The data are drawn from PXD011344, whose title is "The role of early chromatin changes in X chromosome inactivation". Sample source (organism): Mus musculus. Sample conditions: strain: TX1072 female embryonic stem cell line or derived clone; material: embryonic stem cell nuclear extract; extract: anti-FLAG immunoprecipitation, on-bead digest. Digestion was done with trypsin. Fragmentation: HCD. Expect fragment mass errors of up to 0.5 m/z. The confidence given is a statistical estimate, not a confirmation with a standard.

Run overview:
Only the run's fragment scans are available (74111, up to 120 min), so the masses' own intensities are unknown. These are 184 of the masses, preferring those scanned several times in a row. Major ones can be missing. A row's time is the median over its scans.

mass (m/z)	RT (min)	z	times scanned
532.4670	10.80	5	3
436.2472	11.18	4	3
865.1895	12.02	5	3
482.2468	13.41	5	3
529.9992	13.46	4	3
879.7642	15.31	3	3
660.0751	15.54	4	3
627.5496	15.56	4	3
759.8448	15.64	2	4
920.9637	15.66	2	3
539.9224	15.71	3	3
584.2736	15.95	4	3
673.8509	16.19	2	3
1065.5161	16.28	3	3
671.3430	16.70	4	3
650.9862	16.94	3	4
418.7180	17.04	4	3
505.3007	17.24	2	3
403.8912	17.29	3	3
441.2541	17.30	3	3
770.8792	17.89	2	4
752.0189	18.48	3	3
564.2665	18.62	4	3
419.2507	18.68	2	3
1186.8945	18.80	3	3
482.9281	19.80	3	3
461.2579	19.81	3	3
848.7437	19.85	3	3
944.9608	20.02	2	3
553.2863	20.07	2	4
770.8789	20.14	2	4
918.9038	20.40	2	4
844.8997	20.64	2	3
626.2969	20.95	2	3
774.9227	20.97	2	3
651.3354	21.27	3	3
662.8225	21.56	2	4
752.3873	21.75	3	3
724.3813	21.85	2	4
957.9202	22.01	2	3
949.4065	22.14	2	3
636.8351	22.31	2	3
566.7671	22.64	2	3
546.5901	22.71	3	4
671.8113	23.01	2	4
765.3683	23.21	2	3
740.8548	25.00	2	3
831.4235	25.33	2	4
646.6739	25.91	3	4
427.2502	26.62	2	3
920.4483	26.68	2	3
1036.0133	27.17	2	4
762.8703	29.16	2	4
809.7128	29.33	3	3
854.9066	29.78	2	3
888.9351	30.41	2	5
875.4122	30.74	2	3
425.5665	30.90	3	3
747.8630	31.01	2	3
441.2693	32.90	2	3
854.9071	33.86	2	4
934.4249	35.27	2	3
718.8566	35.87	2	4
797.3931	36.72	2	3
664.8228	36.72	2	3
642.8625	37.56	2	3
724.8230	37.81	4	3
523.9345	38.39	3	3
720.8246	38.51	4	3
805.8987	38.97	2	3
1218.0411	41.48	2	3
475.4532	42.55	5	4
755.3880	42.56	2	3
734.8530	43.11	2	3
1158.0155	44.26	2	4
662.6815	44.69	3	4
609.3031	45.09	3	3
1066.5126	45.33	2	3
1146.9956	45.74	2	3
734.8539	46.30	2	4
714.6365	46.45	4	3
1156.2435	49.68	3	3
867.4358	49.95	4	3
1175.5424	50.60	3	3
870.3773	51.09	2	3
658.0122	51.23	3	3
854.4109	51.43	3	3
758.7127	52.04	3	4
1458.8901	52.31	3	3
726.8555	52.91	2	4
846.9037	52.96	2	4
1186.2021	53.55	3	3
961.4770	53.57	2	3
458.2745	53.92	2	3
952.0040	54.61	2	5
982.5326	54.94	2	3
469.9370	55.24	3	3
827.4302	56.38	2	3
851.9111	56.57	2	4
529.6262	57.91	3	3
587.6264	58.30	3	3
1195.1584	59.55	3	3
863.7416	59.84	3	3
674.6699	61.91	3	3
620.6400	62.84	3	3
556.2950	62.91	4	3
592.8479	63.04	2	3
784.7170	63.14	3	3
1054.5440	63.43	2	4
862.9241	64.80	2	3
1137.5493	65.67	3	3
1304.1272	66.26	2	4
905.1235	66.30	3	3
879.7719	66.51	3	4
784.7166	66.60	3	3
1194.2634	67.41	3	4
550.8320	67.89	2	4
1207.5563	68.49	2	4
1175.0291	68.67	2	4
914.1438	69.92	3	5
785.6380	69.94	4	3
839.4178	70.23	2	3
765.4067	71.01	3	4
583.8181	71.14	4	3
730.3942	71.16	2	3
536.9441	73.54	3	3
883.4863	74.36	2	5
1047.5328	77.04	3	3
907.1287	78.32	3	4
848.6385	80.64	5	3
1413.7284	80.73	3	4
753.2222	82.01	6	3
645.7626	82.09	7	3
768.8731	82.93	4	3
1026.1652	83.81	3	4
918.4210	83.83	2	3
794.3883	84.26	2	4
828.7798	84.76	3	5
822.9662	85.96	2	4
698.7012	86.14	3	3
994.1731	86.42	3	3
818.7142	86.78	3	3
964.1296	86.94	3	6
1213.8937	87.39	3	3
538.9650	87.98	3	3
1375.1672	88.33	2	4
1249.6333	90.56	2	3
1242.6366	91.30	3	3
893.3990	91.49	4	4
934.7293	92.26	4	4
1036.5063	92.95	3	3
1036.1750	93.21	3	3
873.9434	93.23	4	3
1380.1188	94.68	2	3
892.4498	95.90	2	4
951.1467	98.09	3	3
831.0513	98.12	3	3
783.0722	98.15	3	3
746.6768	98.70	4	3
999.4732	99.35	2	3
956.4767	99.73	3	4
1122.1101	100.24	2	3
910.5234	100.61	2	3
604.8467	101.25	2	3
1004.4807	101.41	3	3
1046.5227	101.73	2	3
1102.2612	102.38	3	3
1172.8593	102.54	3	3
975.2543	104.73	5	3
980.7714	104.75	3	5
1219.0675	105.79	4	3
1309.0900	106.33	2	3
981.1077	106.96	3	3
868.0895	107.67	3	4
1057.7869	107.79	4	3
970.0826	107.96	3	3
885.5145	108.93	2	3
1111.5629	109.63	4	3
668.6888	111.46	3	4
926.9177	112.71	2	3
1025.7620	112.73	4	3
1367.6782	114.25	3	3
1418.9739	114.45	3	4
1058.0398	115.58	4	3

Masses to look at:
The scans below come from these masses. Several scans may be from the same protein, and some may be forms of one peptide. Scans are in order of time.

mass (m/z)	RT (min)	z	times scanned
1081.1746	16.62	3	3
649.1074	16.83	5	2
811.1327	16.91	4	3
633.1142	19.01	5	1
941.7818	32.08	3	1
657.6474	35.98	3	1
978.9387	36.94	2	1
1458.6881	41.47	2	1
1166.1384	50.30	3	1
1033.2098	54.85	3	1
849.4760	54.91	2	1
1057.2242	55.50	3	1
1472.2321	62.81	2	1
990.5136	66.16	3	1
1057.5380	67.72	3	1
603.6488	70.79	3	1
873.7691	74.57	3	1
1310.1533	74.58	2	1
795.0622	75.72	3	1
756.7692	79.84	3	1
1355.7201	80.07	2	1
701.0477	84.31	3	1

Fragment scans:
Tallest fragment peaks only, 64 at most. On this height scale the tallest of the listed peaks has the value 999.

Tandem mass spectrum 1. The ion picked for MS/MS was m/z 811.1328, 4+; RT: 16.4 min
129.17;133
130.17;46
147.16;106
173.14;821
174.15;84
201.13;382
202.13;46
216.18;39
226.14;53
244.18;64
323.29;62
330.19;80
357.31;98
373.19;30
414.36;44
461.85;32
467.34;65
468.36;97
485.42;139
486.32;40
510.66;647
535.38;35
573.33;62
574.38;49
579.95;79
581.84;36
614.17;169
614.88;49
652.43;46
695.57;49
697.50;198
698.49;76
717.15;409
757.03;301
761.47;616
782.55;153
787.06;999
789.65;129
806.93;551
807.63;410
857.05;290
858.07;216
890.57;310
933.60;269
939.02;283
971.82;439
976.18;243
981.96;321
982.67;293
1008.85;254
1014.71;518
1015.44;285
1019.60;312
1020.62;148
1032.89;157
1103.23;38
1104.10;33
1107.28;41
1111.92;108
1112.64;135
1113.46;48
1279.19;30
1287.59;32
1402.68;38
What each peak is: 129.17 y1-H2O; 147.16 y1; 173.14 a2; 201.13 b2; 330.19 b3; 357.31 y3; 461.85 y8++; 467.34 y4-H2O; 468.36 y4-NH3; 485.42 y4; 486.32 y4 isotope; 510.66 y9++; 573.33 b5; 614.17 y16+++; 652.43 y17+++; 695.57 y18+++; 697.50 y6; 698.49 y6 isotope; 717.15 y13++; 787.06 precursor-H3PO4++++; 806.93 precursor-H2O++++; 890.57 y23+++; 933.60 y24+++; 939.02 y25-H3PO4+++; 971.82 y25+++; 981.96 y26-H3PO4+++; 1014.71 y26+++; 1019.60 y9; 1020.62 y9 isotope; 1032.89 b27+++; 1107.28 y19++; 1111.92 b19++ or b20-H3PO4++; 1287.59 b11; 1402.68 b12
Putative IDs: {"SLENETLNKEEDCHS(ph)PTSKPPKPDQPLK": "80%", "SLENETLNKEEDCHSPTS(ph)KPPKPDQPLK": "10%", "none of these": "10%"}
Positional isomers that this scan does not fully resolve.
From: Eukaryotic translation initiation factor 4B (Eif4b, Q8BGD9)

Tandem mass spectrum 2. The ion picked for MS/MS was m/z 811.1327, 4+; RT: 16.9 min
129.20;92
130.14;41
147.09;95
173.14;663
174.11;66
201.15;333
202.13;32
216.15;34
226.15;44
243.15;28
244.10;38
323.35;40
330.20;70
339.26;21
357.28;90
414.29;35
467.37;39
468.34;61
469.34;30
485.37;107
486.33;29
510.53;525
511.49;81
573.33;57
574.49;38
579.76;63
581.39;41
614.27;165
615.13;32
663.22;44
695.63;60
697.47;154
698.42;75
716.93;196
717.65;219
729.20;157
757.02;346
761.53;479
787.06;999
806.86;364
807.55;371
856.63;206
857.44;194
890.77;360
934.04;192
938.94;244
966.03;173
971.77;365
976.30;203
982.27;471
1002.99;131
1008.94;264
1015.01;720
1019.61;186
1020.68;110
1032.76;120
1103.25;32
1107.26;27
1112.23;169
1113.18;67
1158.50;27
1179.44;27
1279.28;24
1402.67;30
What each peak is: 129.20 y1-H2O; 147.09 y1; 173.14 a2; 201.15 b2; 330.20 b3; 339.26 y3-H2O; 357.28 y3; 467.37 y4-H2O; 468.34 y4-NH3; 485.37 y4; 486.33 y4 isotope; 510.53 y9++; 573.33 b5; 614.27 y16+++; 695.63 y18+++; 697.47 y6; 698.42 y6 isotope; 716.93 y13++; 787.06 precursor-H3PO4++++; 806.86 precursor-H2O++++; 856.63 b15-H3PO4++; 890.77 y23+++; 938.94 y25-H3PO4+++; 971.77 y25+++; 1019.61 y9; 1020.68 y9 isotope; 1032.76 b27+++; 1107.26 y19++; 1112.23 b19++; 1158.50 b10; 1179.44 y21-H3PO4++; 1402.67 b12
Putative IDs: {"SLENETLNKEEDCHS(ph)PTSKPPKPDQPLK": "90%", "SLENETLNKEEDCHSPTS(ph)KPPKPDQPLK": "5%"}
Positional isomers that this scan does not fully resolve.
From: Eukaryotic translation initiation factor 4B (Eif4b, Q8BGD9)

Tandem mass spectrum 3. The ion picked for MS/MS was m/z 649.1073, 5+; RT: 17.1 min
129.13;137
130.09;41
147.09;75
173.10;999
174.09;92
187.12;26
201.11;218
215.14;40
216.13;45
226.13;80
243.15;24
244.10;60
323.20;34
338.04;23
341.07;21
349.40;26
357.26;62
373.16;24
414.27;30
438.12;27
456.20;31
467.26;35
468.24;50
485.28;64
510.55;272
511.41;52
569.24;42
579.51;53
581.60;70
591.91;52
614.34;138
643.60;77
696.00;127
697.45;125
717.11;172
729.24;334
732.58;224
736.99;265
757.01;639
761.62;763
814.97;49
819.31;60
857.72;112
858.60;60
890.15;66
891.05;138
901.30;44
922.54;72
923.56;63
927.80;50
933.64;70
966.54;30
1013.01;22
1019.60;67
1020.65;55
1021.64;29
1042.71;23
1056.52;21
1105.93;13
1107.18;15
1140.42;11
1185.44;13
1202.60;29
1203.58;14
Same neutral mass as scan 2, at another charge and at about the same time. Recurring here: that scan's y1, y3, y4, y6, y9, y9++, y13++ and y16+++.
What each peak is: 129.13 y1-H2O; 147.09 y1; 173.10 a2; 201.11 b2; 357.26 y3; 467.26 y4-H2O; 468.24 y4-NH3; 485.28 y4; 510.55 y9++; 614.34 y16+++; 697.45 y6; 717.11 y13++; 857.72 y23-H3PO4+++; 922.54 y8; 1019.60 y9; 1020.65 y9 isotope; 1042.71 y18++
Putative IDs: {"SLENETLNKEEDCHS(ph)PTSKPPKPDQPLK": "55%", "SLENETLNKEEDCHSPTS(ph)KPPKPDQPLK": "30%", "SLENETLNKEEDCHSPT(ph)SKPPKPDQPLK": "5%"}
Positional isomers that this scan does not fully resolve.
From: Eukaryotic translation initiation factor 4B (Eif4b, Q8BGD9)

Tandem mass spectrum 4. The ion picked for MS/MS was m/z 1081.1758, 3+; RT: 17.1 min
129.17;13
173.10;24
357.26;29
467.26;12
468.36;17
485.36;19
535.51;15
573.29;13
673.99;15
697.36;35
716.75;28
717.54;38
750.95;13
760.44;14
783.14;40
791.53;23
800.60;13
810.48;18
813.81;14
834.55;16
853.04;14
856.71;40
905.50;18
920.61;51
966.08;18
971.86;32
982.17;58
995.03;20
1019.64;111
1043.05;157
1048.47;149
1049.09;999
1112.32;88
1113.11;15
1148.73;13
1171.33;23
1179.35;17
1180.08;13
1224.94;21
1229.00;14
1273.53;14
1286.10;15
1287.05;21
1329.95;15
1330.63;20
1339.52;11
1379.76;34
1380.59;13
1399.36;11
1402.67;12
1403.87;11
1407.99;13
Same neutral mass as scan 2, in a different charge state and at about the same time. Shared peaks include scan 2's b19++, y3, y6, y9 and y25+++.
What each peak is: 173.10 a2; 357.26 y3; 697.36 y6; 791.53 y14-H2O++; 856.71 b15-H3PO4++; 920.61 y16++; 971.86 y25+++; 982.17 y26-H3PO4+++; 995.03 b26+++; 1019.64 y9; 1112.32 b19++; 1171.33 y20++
Putative IDs: {"SLENETLNKEEDCHS(ph)PTSKPPKPDQPLK": "75%", "SLENETLNKEEDCHSPTS(ph)KPPKPDQPLK": "5%", "none of these": "20%"}
Positional isomers that this scan does not fully resolve.
From: Eukaryotic translation initiation factor 4B (Eif4b, Q8BGD9), if the peptide is right

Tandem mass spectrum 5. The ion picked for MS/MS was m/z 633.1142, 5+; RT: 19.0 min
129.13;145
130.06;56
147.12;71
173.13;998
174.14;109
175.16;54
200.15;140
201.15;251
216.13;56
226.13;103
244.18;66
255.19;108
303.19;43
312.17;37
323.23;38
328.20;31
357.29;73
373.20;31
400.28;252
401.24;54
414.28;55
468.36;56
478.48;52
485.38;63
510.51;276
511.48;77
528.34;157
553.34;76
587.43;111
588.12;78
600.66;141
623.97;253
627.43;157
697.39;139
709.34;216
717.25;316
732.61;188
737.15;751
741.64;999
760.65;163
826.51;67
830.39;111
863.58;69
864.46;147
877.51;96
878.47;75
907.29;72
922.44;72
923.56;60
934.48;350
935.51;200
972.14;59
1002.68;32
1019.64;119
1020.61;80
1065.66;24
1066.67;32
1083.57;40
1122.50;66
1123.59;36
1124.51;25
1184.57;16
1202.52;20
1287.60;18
Relative to scan 2, this peptide measures about 79.97 Da lighter. Shared peaks include that scan's b2, y1, y3, y4, y6, y9, y9++ and y13++. Shifted by that mass, divided by the ion's charge: that scan's y16+++ to 587.43.
What each peak is: 129.13 y1-H2O; 147.12 y1; 173.13 a2; 201.15 b2; 312.17 b3-H2O; 357.29 y3; 468.36 y4-NH3; 485.38 y4; 510.51 y9++; 587.43 y16+++; 600.66 y5; 697.39 y6; 717.25 y13++; 741.64 b20-H2O+++; 760.65 y14++; 830.39 y22+++; 922.44 y8; 1019.64 y9; 1020.61 y9 isotope; 1287.60 b11
Putative IDs: {"SLENETLNKEEDCHSPTSKPPKPDQPLK": "98%"}
From: Eukaryotic translation initiation factor 4B (Eif4b, Q8BGD9)

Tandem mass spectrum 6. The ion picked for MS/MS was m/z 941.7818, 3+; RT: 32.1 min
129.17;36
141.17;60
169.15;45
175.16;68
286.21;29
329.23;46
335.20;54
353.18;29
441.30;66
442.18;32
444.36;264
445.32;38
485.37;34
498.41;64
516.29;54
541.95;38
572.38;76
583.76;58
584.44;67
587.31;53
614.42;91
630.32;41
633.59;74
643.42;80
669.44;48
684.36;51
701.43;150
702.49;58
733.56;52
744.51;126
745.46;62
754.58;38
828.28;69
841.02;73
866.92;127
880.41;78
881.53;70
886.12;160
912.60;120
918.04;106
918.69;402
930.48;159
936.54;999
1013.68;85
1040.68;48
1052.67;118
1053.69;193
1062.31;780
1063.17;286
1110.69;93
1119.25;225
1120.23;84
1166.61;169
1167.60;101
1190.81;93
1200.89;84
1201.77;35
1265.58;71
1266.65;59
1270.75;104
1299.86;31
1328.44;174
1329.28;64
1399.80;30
What each peak is: 141.17 a2; 169.15 b2; 175.16 y1; 329.23 y3-H2O; 441.30 y8++; 444.36 y4; 445.32 y4 isotope; 498.41 y9++; 572.38 y5; 587.31 b6; 633.59 y12++; 643.42 y6; 684.36 b7-NH3; 701.43 b7; 702.49 b7 isotope; 733.56 y14++; 744.51 y7; 745.46 y7 isotope; 866.92 y25+++; 886.12 y26+++; 1013.68 y20++ or b11; 1040.68 b21++; 1052.67 y10; 1062.31 y21++; 1119.25 y22++; 1166.61 y11; 1167.60 y11 isotope; 1190.81 b24++; 1200.89 y23++; 1299.86 y25++; 1328.44 y26++
Putative IDs: {"APGPTYNPGSAESESLVNGNHTAQPATR": "99%"}
From: Pleckstrin homology-like domain family B member 1 (Phldb1, Q6PDH0)

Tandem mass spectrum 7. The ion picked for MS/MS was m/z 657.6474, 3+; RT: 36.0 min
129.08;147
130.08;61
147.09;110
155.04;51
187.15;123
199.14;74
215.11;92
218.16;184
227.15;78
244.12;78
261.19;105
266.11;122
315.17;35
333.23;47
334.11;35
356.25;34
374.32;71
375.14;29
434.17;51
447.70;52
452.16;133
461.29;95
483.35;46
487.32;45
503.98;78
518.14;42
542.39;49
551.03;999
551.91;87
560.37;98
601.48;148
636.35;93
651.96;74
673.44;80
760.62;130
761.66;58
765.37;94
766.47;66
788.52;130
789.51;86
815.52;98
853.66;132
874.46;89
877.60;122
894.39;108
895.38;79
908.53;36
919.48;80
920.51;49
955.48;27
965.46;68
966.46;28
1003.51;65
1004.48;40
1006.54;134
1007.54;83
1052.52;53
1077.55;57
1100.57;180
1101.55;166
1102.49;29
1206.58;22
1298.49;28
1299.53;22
What each peak is: 129.08 y1-H2O; 147.09 y1; 218.16 y2; 266.11 b2; 315.17 y3-H2O; 333.23 y3; 434.17 b3-H2O; 447.70 b7++; 452.16 b3; 461.29 y4; 483.35 b8++; 503.98 y9++; 542.39 y5-H2O; 560.37 y5; 636.35 b5; 673.44 y6; 760.62 y14++; 765.37 b6; 788.52 y7; 789.51 y7 isotope; 853.66 y15++; 877.60 b15++; 894.39 b7; 895.38 b7 isotope; 908.53 y16-H2O++; 919.48 y8; 920.51 y8 isotope; 965.46 b8; 966.46 b8 isotope; 1006.54 y9; 1007.54 y9 isotope; 1052.52 b9; 1077.55 y10; 1206.58 y11; 1298.49 b11; 1299.53 b11 isotope
Putative IDs: {"HQWPSEEASMDLVKDAK": "99%"}
From: Actin filament-associated protein 1 (Afap1, Q80YS6)

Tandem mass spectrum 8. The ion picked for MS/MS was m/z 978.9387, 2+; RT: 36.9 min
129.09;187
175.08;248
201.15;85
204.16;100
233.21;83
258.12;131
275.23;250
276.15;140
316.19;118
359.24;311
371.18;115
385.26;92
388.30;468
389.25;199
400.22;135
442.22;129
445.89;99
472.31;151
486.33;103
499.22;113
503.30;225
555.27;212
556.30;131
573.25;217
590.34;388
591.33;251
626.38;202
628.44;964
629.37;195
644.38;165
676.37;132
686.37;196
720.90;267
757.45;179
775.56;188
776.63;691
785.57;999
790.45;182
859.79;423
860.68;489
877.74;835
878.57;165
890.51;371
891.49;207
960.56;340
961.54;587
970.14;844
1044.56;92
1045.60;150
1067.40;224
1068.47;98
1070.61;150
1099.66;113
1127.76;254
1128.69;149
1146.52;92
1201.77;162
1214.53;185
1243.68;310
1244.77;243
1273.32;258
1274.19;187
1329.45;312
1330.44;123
What each peak is: none
Putative IDs: unidentified

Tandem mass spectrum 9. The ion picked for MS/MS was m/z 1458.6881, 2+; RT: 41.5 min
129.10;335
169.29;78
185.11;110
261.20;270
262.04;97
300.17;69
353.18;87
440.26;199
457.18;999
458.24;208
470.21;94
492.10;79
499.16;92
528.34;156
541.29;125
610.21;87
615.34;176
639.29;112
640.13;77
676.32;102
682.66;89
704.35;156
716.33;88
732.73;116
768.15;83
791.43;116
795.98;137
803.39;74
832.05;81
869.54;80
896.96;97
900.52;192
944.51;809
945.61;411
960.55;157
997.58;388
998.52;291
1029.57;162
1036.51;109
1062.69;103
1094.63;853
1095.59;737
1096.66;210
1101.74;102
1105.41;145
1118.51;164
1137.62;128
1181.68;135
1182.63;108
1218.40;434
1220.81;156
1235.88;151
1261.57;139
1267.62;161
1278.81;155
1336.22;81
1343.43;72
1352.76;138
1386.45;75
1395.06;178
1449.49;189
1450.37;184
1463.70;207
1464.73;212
What each peak is: 129.10 y1-H2O; 185.11 a2; 261.20 y2; 440.26 y4-NH3; 457.18 y4; 458.24 y4 isotope; 470.21 b4; 528.34 y5; 541.29 b5; 615.34 y6; 704.35 b6; 716.33 y7; 791.43 b7; 803.39 y8; 900.52 y9; 960.55 b19++; 997.58 y10; 998.52 y10 isotope; 1094.63 y11; 1181.68 y12; 1182.63 y12 isotope; 1267.62 y13-NH3; 1352.76 y27++
Putative IDs: {"VIKEAYSGCSGPVDPECSPPPSTSAPVNK": "99%"}
From: Actin filament-associated protein 1 (Afap1, Q80YS6)

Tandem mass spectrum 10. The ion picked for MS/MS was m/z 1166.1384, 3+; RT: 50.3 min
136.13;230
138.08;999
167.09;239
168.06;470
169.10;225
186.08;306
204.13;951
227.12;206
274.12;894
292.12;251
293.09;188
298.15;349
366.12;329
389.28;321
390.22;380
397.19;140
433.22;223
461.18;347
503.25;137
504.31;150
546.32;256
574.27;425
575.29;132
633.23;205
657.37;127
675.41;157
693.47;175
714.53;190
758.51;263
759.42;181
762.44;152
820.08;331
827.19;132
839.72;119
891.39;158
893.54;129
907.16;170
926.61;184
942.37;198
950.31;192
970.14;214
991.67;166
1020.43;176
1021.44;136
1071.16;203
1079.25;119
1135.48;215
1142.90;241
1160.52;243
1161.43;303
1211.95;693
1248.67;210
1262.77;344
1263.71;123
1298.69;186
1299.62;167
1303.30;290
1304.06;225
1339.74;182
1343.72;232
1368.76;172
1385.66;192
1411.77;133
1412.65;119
What each peak is: 136.13 Imm-Y; 186.08 y2-H2O; 204.13 y2; 298.15 b3; 389.28 y4; 433.22 a4; 461.18 b4; 504.31 y5; 546.32 a5; 574.27 b5; 575.29 b5 isotope; 633.23 y6; 657.37 b6-H2O; 675.41 b6; 693.47 y12++; 714.53 y19+++ or b13++; 762.44 y7 or b7; 820.08 y22+++; 891.39 y8; 926.61 y16++; 970.14 y17++; 1020.43 y9; 1071.16 y19++; 1135.48 y10; 1160.52 precursor-H2O+++; 1298.69 y11; 1299.62 y11 isotope; 1385.66 y12; 1411.77 y25++
Putative IDs: {"APEYITSNYDSDAMSSSYESYDEEEEDGKGK": "99%"}
From: Actin filament-associated protein 1 (Afap1, Q80YS6)

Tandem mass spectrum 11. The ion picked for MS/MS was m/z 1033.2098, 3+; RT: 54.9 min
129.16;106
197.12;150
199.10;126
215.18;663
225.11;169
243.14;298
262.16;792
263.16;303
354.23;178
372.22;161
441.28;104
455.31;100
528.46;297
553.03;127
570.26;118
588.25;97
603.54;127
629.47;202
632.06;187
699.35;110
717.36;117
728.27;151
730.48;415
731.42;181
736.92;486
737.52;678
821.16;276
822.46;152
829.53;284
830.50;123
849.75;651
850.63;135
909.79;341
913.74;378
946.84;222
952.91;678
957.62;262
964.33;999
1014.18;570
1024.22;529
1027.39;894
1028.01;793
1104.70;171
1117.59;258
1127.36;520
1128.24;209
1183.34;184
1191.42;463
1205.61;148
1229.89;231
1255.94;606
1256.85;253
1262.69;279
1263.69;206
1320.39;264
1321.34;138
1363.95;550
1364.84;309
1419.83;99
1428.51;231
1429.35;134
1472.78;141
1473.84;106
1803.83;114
What each peak is: 129.16 y1-H2O; 215.18 a2; 225.11 b2-H2O; 243.14 b2; 354.23 b3-H2O; 372.22 b3; 441.28 b4-H2O; 528.46 y4; 553.03 y9++; 570.26 b5-H2O; 588.25 b5; 603.54 y10++ or y17-H2O+++; 629.47 y5; 632.06 y11++; 699.35 b6-H2O; 717.36 b6; 730.48 y6; 731.42 y6 isotope; 736.92 y13++; 821.16 y15++; 829.53 y7; 830.50 y7 isotope; 849.75 y16++; 909.79 y25+++ or b17-H2O++; 913.74 y17++; 952.91 y26+++; 957.62 y8; 964.33 y18++; 1027.39 precursor-H2O+++; 1104.70 y9; 1127.36 y21++; 1191.42 y22++; 1205.61 y10; 1255.94 y23++; 1262.69 y11; 1263.69 y11 isotope; 1320.39 y24++; 1363.95 y25++; 1428.51 y26++; 1472.78 y13; 1473.84 y13 isotope
Putative IDs: {"EIESEEQNLVTKGPAPLGTFQVTTPQRK": "99%"}
From: Delta(14)-sterol reductase LBR (Lbr, Q3U9G9)

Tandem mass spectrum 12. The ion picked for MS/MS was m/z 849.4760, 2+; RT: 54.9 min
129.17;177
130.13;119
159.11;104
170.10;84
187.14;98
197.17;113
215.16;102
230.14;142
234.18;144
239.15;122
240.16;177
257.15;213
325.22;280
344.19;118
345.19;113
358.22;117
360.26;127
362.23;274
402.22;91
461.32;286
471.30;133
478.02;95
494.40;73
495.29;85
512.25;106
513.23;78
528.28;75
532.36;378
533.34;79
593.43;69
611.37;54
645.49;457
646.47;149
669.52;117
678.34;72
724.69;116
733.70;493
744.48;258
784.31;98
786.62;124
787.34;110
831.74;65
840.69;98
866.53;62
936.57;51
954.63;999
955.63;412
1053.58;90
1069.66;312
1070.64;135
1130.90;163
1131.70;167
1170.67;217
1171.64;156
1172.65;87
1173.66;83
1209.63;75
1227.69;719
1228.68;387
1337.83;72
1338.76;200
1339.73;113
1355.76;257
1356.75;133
What each peak is: 129.17 y1-H2O; 187.14 a2; 197.17 b2-H2O; 215.16 b2; 234.18 y2; 325.22 b3-H2O; 344.19 y3-H2O; 362.23 y3; 461.32 y4; 471.30 b4; 478.02 y9++; 528.28 b5; 532.36 y5; 533.34 y5 isotope; 611.37 b6-H2O; 645.49 y6; 646.47 y6 isotope; 669.52 y13-H2O++; 678.34 y13++; 733.70 y14-H2O++; 744.48 y7 or b7; 840.69 precursor-H2O++; 954.63 y9; 955.63 y9 isotope; 1053.58 b10; 1069.66 y10; 1070.64 y10 isotope; 1170.67 y11; 1171.64 y11 isotope; 1227.69 y12; 1228.68 y12 isotope; 1337.83 y13-H2O; 1338.76 y13-NH3; 1339.73 y13-NH3 isotope; 1355.76 y13; 1356.75 y13 isotope
Putative IDs: {"ITQQGTDPLVLAVQSK": "99%"}
From: Actin filament-associated protein 1 (Afap1, Q80YS6)

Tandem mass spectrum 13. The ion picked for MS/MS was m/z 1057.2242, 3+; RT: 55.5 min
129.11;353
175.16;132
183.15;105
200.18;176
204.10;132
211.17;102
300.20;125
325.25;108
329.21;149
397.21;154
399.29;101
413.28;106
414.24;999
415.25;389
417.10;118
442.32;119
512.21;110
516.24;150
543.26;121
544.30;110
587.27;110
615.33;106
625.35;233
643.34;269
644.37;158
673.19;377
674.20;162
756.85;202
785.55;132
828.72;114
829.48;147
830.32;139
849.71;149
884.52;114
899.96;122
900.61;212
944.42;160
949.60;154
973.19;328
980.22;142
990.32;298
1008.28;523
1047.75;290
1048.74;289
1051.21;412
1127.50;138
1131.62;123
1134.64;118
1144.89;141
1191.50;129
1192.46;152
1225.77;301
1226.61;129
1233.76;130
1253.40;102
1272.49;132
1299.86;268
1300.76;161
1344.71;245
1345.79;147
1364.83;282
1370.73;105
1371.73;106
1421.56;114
What each peak is: 175.16 y1; 183.15 b2-NH3; 200.18 b2; 329.21 b3; 414.24 a4; 442.32 b4; 673.19 y12++ or b19-H2O+++; 756.85 y14++; 785.55 y15++; 829.48 y7; 849.71 y16++; 899.96 y17++; 949.60 y18++; 1051.21 precursor-H2O+++; 1127.50 y21++; 1134.64 y10; 1191.50 y22++; 1225.77 b23-H2O++; 1299.86 y24++; 1344.71 y12; 1345.79 y12 isotope; 1370.73 b12; 1371.73 b12 isotope
Putative IDs: {"AKEIESEEQNLVTKGPAPLGTFQVTTPQR at M+1": "95%"}
From: Delta(14)-sterol reductase LBR (Lbr, Q3U9G9)

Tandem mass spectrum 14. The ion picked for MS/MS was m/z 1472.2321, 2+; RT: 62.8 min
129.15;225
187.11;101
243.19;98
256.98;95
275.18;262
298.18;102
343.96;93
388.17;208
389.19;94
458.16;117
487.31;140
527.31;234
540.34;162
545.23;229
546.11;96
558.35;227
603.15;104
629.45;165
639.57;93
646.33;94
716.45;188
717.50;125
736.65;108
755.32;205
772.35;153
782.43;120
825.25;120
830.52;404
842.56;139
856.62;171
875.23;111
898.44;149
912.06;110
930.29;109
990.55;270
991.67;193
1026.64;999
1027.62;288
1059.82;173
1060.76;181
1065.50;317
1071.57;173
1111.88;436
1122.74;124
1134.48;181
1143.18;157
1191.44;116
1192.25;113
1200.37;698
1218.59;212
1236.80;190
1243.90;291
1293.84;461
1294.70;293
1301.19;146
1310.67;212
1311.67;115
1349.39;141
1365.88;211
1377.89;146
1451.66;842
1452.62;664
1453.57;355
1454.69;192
What each peak is: 187.11 a2; 275.18 y2; 388.17 y3; 458.16 b4; 487.31 y4; 527.31 b5-H2O; 540.34 y5-H2O; 545.23 b5; 546.11 b5 isotope; 558.35 y5; 629.45 y6; 716.45 y7; 755.32 b7; 830.52 y8; 1026.64 y10; 1027.62 y10 isotope; 1122.74 y11-NH3; 1200.37 y24++; 1236.80 y12; 1243.90 y25++; 1293.84 y13; 1294.70 y13 isotope
Putative IDs: {"TLENSPISSCDTSDAEGPLPVNSAAVLKK": "99%"}
From: Actin filament-associated protein 1 (Afap1, Q80YS6)

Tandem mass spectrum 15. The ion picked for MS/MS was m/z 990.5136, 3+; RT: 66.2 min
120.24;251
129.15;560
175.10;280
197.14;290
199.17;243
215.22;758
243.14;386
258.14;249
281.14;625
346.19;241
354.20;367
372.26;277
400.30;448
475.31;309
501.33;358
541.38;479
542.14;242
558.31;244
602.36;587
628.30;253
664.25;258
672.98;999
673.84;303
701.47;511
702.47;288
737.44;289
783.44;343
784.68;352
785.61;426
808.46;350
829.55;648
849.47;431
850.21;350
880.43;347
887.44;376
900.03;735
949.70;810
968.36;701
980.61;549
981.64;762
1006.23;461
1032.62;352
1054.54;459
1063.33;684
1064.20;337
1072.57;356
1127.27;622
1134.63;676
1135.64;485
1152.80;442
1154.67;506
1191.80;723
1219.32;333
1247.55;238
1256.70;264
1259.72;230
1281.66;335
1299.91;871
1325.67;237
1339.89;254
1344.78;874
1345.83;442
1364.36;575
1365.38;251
Compared with scan 11, the neutral mass is about 128.09 Da lighter. Shared peaks include scan 11's b2 and b3. Moved by the same mass: that scan's y4 to 400.30 (y3 here), y5 to 501.33 (y4 here), y6 to 602.36 (y5 here), y7 to 701.47 (y6 here), y8 to 829.55 (y7 here).
What each peak is: 120.24 Imm-F; 175.10 y1; 215.22 a2; 243.14 b2; 354.20 b3-H2O; 372.26 b3; 400.30 y3; 501.33 y4; 602.36 y5; 672.98 y12++; 701.47 y6; 702.47 y6 isotope; 785.61 y15++; 829.55 y7; 849.47 y16++; 900.03 y17++; 949.70 y18++; 1006.23 y19++; 1063.33 y20++; 1072.57 b9; 1127.27 y21++; 1134.63 y10; 1135.64 y10 isotope; 1191.80 y22++; 1299.91 y24++; 1325.67 b25-NH3++ or b25-H2O++; 1344.78 y12; 1345.83 y12 isotope; 1364.36 y25++
Putative IDs: {"EIESEEQNLVTKGPAPLGTFQVTTPQR": "99%"}
From: Delta(14)-sterol reductase LBR (Lbr, Q3U9G9)

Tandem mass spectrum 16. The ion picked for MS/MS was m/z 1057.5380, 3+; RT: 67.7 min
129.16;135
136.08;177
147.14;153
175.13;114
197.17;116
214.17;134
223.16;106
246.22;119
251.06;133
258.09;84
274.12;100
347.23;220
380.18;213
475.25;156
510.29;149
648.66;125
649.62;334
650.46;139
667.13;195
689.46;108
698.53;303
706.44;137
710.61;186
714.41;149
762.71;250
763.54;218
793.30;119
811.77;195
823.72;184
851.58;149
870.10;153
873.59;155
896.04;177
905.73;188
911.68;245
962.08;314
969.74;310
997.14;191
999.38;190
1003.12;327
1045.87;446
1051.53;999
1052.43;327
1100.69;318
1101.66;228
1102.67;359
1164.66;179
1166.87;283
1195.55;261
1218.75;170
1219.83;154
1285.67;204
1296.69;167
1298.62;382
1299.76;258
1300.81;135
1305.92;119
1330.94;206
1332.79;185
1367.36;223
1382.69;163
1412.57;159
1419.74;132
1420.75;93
What each peak is: 129.16 y1-H2O; 136.08 Imm-Y; 147.14 y1; 197.17 b2-NH3; 214.17 b2; 246.22 y2; 347.23 y3; 510.29 y4; 667.13 y11++; 698.53 b12++; 710.61 y12++; 823.72 y14++; 1045.87 b18++; 1051.53 precursor-H2O+++; 1102.67 b19++; 1166.87 b20++; 1195.55 y10; 1296.69 b11; 1330.94 b23++; 1332.79 y11; 1412.57 b24++; 1419.74 y12; 1420.75 y12 isotope
Putative IDs: {"GRWPGSSLYYEVEILSHDNKSQLYTVK at M+1": "99%"}
From: Delta(14)-sterol reductase LBR (Lbr, Q3U9G9)

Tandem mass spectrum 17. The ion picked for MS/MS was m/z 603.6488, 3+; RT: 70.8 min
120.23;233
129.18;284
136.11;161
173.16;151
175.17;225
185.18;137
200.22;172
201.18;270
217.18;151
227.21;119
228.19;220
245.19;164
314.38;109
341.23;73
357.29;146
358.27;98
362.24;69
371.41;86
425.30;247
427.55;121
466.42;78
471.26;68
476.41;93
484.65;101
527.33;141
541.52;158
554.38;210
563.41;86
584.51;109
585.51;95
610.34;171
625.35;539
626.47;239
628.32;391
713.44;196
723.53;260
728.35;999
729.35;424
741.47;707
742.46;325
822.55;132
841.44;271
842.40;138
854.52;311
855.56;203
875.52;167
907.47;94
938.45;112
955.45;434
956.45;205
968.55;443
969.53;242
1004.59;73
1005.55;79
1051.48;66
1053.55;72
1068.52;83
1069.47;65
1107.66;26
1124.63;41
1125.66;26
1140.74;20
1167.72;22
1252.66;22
What each peak is: 136.11 Imm-Y; 175.17 y1; 245.19 y2-NH3; 371.41 b6++; 425.30 y3; 527.33 b4; 541.52 b9++; 554.38 y4; 610.34 b5-H2O; 625.35 y5; 626.47 y5 isotope; 628.32 b5 or b11++; 713.44 a6; 723.53 b6-H2O; 728.35 y6; 729.35 y6 isotope; 741.47 b6; 742.46 b6 isotope; 841.44 y7; 842.40 y7 isotope; 854.52 b7; 855.56 b7 isotope; 938.45 y8-NH3; 955.45 y8; 956.45 y8 isotope; 968.55 b8; 969.53 b8 isotope; 1051.48 y9-NH3; 1068.52 y9; 1069.47 y9 isotope; 1167.72 b10-NH3
Putative IDs: {"QRLETILNLCAEYSR": "98%"}
From: Pleckstrin homology-like domain family B member 1 (Phldb1, Q6PDH0)

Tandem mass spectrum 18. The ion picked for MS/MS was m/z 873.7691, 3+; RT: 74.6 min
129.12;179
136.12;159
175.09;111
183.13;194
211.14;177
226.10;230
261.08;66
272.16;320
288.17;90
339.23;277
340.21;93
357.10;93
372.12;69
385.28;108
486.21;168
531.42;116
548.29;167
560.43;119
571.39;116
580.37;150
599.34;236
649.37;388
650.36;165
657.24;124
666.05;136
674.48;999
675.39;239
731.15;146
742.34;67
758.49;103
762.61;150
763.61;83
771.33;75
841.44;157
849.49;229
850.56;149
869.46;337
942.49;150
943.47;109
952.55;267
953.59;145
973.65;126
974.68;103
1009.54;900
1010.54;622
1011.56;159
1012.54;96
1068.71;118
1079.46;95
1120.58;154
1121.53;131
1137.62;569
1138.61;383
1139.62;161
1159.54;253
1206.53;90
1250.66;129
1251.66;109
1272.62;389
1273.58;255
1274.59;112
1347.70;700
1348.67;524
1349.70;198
What each peak is: 136.12 Imm-Y; 175.09 b2 or y1; 272.16 y2; 385.28 y3; 548.29 y4; 580.37 b10++; 649.37 y5; 650.36 y5 isotope; 657.24 b6-NH3; 674.48 y12++; 731.15 y13++; 742.34 b13++; 762.61 y6; 763.61 y6 isotope; 771.33 b7; 849.49 y7; 850.56 y7 isotope; 952.55 y8; 953.59 y8 isotope; 973.65 y17++; 1009.54 y9; 1010.54 y9 isotope; 1120.58 y10-NH3; 1121.53 y10-NH3 isotope; 1137.62 y10; 1138.61 y10 isotope; 1159.54 b10; 1250.66 y11; 1251.66 y11 isotope; 1272.62 b11; 1273.58 b11 isotope; 1347.70 y12; 1348.67 y12 isotope
Putative IDs: {"SSKDQQPQMELPLQGCSITYIPR": "99%"}
From: Actin filament-associated protein 1 (Afap1, Q80YS6)

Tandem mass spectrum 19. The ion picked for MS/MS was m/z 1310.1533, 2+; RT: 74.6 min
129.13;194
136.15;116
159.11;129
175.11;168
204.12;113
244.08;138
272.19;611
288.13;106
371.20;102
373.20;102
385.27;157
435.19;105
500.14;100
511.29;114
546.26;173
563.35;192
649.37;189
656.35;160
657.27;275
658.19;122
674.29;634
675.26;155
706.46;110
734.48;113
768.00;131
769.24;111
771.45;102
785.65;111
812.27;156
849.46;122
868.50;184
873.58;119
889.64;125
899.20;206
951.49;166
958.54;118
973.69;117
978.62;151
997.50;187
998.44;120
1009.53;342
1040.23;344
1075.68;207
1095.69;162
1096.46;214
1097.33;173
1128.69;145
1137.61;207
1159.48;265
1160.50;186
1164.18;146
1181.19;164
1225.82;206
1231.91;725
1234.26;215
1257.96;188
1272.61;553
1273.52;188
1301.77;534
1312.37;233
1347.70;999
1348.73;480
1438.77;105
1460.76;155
Same neutral mass as scan 18, in a different charge state and at about the same time. The peaks in common include scan 18's y2, y3, y5, y7, y9, y10, y12 and y17++.
What each peak is: 136.15 Imm-Y; 175.11 b2 or y1; 272.19 y2; 385.27 y3; 546.26 b5; 649.37 y5; 656.35 b6-H2O; 657.27 b6-NH3; 658.19 b6-NH3 isotope; 674.29 b6; 675.26 b6 isotope; 771.45 b7; 849.46 y7; 973.69 y17++; 1009.53 y9; 1137.61 y10; 1159.48 b10; 1160.50 b10 isotope; 1272.61 b11; 1273.52 b11 isotope; 1347.70 y12; 1348.73 y12 isotope; 1460.76 y13
Putative IDs: {"SSKDQQPQMELPLQGCSITYIPR": "99%"}
From: Actin filament-associated protein 1 (Afap1, Q80YS6)

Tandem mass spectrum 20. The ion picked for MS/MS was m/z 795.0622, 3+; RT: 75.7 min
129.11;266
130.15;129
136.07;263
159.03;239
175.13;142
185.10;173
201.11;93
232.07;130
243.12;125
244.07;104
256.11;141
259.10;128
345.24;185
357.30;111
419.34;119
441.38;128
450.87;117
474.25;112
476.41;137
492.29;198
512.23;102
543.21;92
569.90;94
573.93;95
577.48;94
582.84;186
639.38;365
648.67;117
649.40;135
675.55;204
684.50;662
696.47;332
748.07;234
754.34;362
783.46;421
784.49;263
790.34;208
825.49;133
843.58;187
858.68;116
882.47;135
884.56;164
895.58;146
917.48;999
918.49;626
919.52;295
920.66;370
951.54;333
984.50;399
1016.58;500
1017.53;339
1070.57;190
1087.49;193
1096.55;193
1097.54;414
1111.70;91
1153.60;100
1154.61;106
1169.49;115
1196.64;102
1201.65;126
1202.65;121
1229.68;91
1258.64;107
What each peak is: 136.07 Imm-Y; 175.13 y1; 232.07 y2; 345.24 y3; 476.41 b9++; 492.29 y4; 582.84 b12-H2O++; 639.38 y5; 675.55 b14-H2O++; 684.50 b14++; 696.47 b6; 754.34 y6; 783.46 b7; 784.49 b7 isotope; 917.48 y7; 918.49 y7 isotope; 951.54 b9; 1016.58 y8; 1017.53 y8 isotope; 1070.57 y9-NH3; 1087.49 y9; 1201.65 y10; 1258.64 y11
Putative IDs: {"APREELSPASSGNAVYDFFIGR": "99%"}
From: Delta(14)-sterol reductase LBR (Lbr, Q3U9G9)

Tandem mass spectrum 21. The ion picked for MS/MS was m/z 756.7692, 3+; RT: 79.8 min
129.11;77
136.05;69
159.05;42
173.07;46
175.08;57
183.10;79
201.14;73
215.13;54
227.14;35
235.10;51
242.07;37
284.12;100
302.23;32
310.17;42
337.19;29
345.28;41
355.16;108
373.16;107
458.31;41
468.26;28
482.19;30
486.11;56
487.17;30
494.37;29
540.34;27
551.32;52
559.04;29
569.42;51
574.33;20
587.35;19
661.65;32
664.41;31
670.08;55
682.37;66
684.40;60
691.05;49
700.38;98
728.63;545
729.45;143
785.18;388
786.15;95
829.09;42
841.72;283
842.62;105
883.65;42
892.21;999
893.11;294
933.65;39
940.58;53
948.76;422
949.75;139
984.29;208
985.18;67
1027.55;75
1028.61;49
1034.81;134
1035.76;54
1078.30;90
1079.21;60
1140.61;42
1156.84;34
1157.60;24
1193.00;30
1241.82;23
What each peak is: 173.07 a2; 175.08 y1; 183.10 b2-H2O; 201.14 b2; 284.12 b3-H2O; 302.23 b3; 337.19 y7++; 355.16 b4-H2O; 373.16 b4; 468.26 b5-H2O; 494.37 y10++; 559.04 y11++; 574.33 y6; 587.35 b6; 670.08 b13++; 682.37 b7-H2O; 700.38 b7; 728.63 y14++; 785.18 y15++; 841.72 y16++; 892.21 y17++; 948.76 y18++; 984.29 y19++; 1034.81 y20++; 1078.30 y21++
Putative IDs: {"LSTAITLLPLEEGRTVIGSAAR": "99%"}
From: Pleckstrin homology-like domain family B member 1 (Phldb1, Q6PDH0)

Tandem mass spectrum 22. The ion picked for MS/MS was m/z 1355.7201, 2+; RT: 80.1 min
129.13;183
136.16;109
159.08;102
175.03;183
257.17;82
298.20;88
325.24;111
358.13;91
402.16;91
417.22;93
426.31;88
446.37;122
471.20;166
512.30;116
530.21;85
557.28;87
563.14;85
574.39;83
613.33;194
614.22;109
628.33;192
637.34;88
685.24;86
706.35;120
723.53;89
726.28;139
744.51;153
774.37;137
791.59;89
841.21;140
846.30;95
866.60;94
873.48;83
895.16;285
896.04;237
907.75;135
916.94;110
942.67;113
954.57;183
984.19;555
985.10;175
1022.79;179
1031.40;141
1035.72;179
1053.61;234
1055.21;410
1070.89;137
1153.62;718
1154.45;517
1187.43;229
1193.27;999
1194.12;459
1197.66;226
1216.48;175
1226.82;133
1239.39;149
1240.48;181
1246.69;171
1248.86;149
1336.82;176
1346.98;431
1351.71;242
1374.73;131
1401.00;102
Against scan 12, this peptide measures about 1012.49 Da heavier. The peaks in common include scan 12's b4 and b10. Moved by the same mass, divided by the ion's charge: that scan's y2 to 1246.69 (y10 here), y3 to 1374.73 (y11 here), y9++ to 984.19 (y17++ here).
What each peak is: 129.13 y1-H2O; 159.08 Imm-W; 325.24 b3-H2O; 446.37 y3; 471.20 b4; 557.28 y4-NH3; 574.39 y4; 726.28 b7-H2O; 744.51 b7; 774.37 y6; 954.57 b9; 984.19 y17++; 1031.40 y8; 1035.72 b10-H2O; 1053.61 b10; 1246.69 y10; 1248.86 y22++; 1336.82 b13; 1346.98 precursor-H2O++; 1374.73 y11
Putative IDs: {"ITQQGTDPLVLAVQSKEQAEQWLK": "99%"}
From: Actin filament-associated protein 1 (Afap1, Q80YS6)

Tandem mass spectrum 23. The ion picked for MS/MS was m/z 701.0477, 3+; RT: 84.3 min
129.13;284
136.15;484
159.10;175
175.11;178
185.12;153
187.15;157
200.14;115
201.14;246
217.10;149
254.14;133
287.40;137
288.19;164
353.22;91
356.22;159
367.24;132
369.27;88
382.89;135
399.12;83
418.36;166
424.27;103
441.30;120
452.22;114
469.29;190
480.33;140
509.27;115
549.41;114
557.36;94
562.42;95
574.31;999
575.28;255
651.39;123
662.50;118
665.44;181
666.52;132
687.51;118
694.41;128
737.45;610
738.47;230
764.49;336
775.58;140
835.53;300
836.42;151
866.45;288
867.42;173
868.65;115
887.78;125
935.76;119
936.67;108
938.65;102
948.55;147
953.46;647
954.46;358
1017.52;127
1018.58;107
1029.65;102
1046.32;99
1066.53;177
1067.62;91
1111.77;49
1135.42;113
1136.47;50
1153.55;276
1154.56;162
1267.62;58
What each peak is: 136.15 Imm-Y; 175.11 y1; 200.14 a3; 356.22 b4; 369.27 y7++; 441.30 a5; 469.29 b5; 574.31 y6; 575.28 y6 isotope; 665.44 b7; 737.45 y7; 738.47 y7 isotope; 764.49 b8 or b15++; 835.53 b9; 836.42 b9 isotope; 866.45 y8; 867.42 y8 isotope; 948.55 b10; 953.46 y9; 954.46 y9 isotope; 1066.53 y10; 1067.62 y10 isotope; 1153.55 y11; 1154.56 y11 isotope
Putative IDs: {"LGGQLPVVAISLSEYPSSGAR": "99%"}
From: Pleckstrin homology-like domain family B member 1 (Phldb1, Q6PDH0)

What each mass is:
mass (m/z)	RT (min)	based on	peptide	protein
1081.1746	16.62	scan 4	SLENETLNKEEDCHS(ph)PTSKPPKPDQPLK (uncertain)	Eif4b, if the peptide is right
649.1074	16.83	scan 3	SLENETLNKEEDCHS(ph)PTSKPPKPDQPLK (site uncertain)	Eif4b
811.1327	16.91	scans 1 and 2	SLENETLNKEEDCHS(ph)PTSKPPKPDQPLK (site uncertain)	Eif4b
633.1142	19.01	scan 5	SLENETLNKEEDCHSPTSKPPKPDQPLK	Eif4b
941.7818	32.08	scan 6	APGPTYNPGSAESESLVNGNHTAQPATR	Phldb1
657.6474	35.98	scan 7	HQWPSEEASMDLVKDAK	Afap1
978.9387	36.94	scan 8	not assigned	-
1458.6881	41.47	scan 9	VIKEAYSGCSGPVDPECSPPPSTSAPVNK	Afap1
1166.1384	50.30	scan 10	APEYITSNYDSDAMSSSYESYDEEEEDGKGK	Afap1
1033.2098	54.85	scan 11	EIESEEQNLVTKGPAPLGTFQVTTPQRK	Lbr
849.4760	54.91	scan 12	ITQQGTDPLVLAVQSK	Afap1
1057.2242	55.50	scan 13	AKEIESEEQNLVTKGPAPLGTFQVTTPQR at M+1	Lbr
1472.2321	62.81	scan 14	TLENSPISSCDTSDAEGPLPVNSAAVLKK	Afap1
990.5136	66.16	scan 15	EIESEEQNLVTKGPAPLGTFQVTTPQR	Lbr
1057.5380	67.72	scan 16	GRWPGSSLYYEVEILSHDNKSQLYTVK at M+1	Lbr
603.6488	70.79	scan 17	QRLETILNLCAEYSR	Phldb1
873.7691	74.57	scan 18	SSKDQQPQMELPLQGCSITYIPR	Afap1
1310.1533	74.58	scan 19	SSKDQQPQMELPLQGCSITYIPR	Afap1
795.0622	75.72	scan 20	APREELSPASSGNAVYDFFIGR	Lbr
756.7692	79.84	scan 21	LSTAITLLPLEEGRTVIGSAAR	Phldb1
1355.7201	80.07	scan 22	ITQQGTDPLVLAVQSKEQAEQWLK	Afap1
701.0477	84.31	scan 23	LGGQLPVVAISLSEYPSSGAR	Phldb1

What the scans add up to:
- Scans 6, 17, 21 and 23: 4 peptides of Pleckstrin homology-like domain family B member 1 (Phldb1, Q6PDH0). These scans cover residues 50-71, 151-178, 353-373 and 614-628 of its 1371 residues.
- Scans 7, 9, 10, 12, 14, 18, 19 and 22: 7 peptides of Actin filament-associated protein 1 (Afap1, Q80YS6). These scans cover residues 104-134, 138-154, 185-207, 218-270 and 676-704 of its 731 residues.
- Scans 11, 13, 15, 16 and 20: 5 peptides of Delta(14)-sterol reductase LBR (Lbr, Q3U9G9). These scans cover residues 14-40, 187-216 and 362-383 of its 626 residues.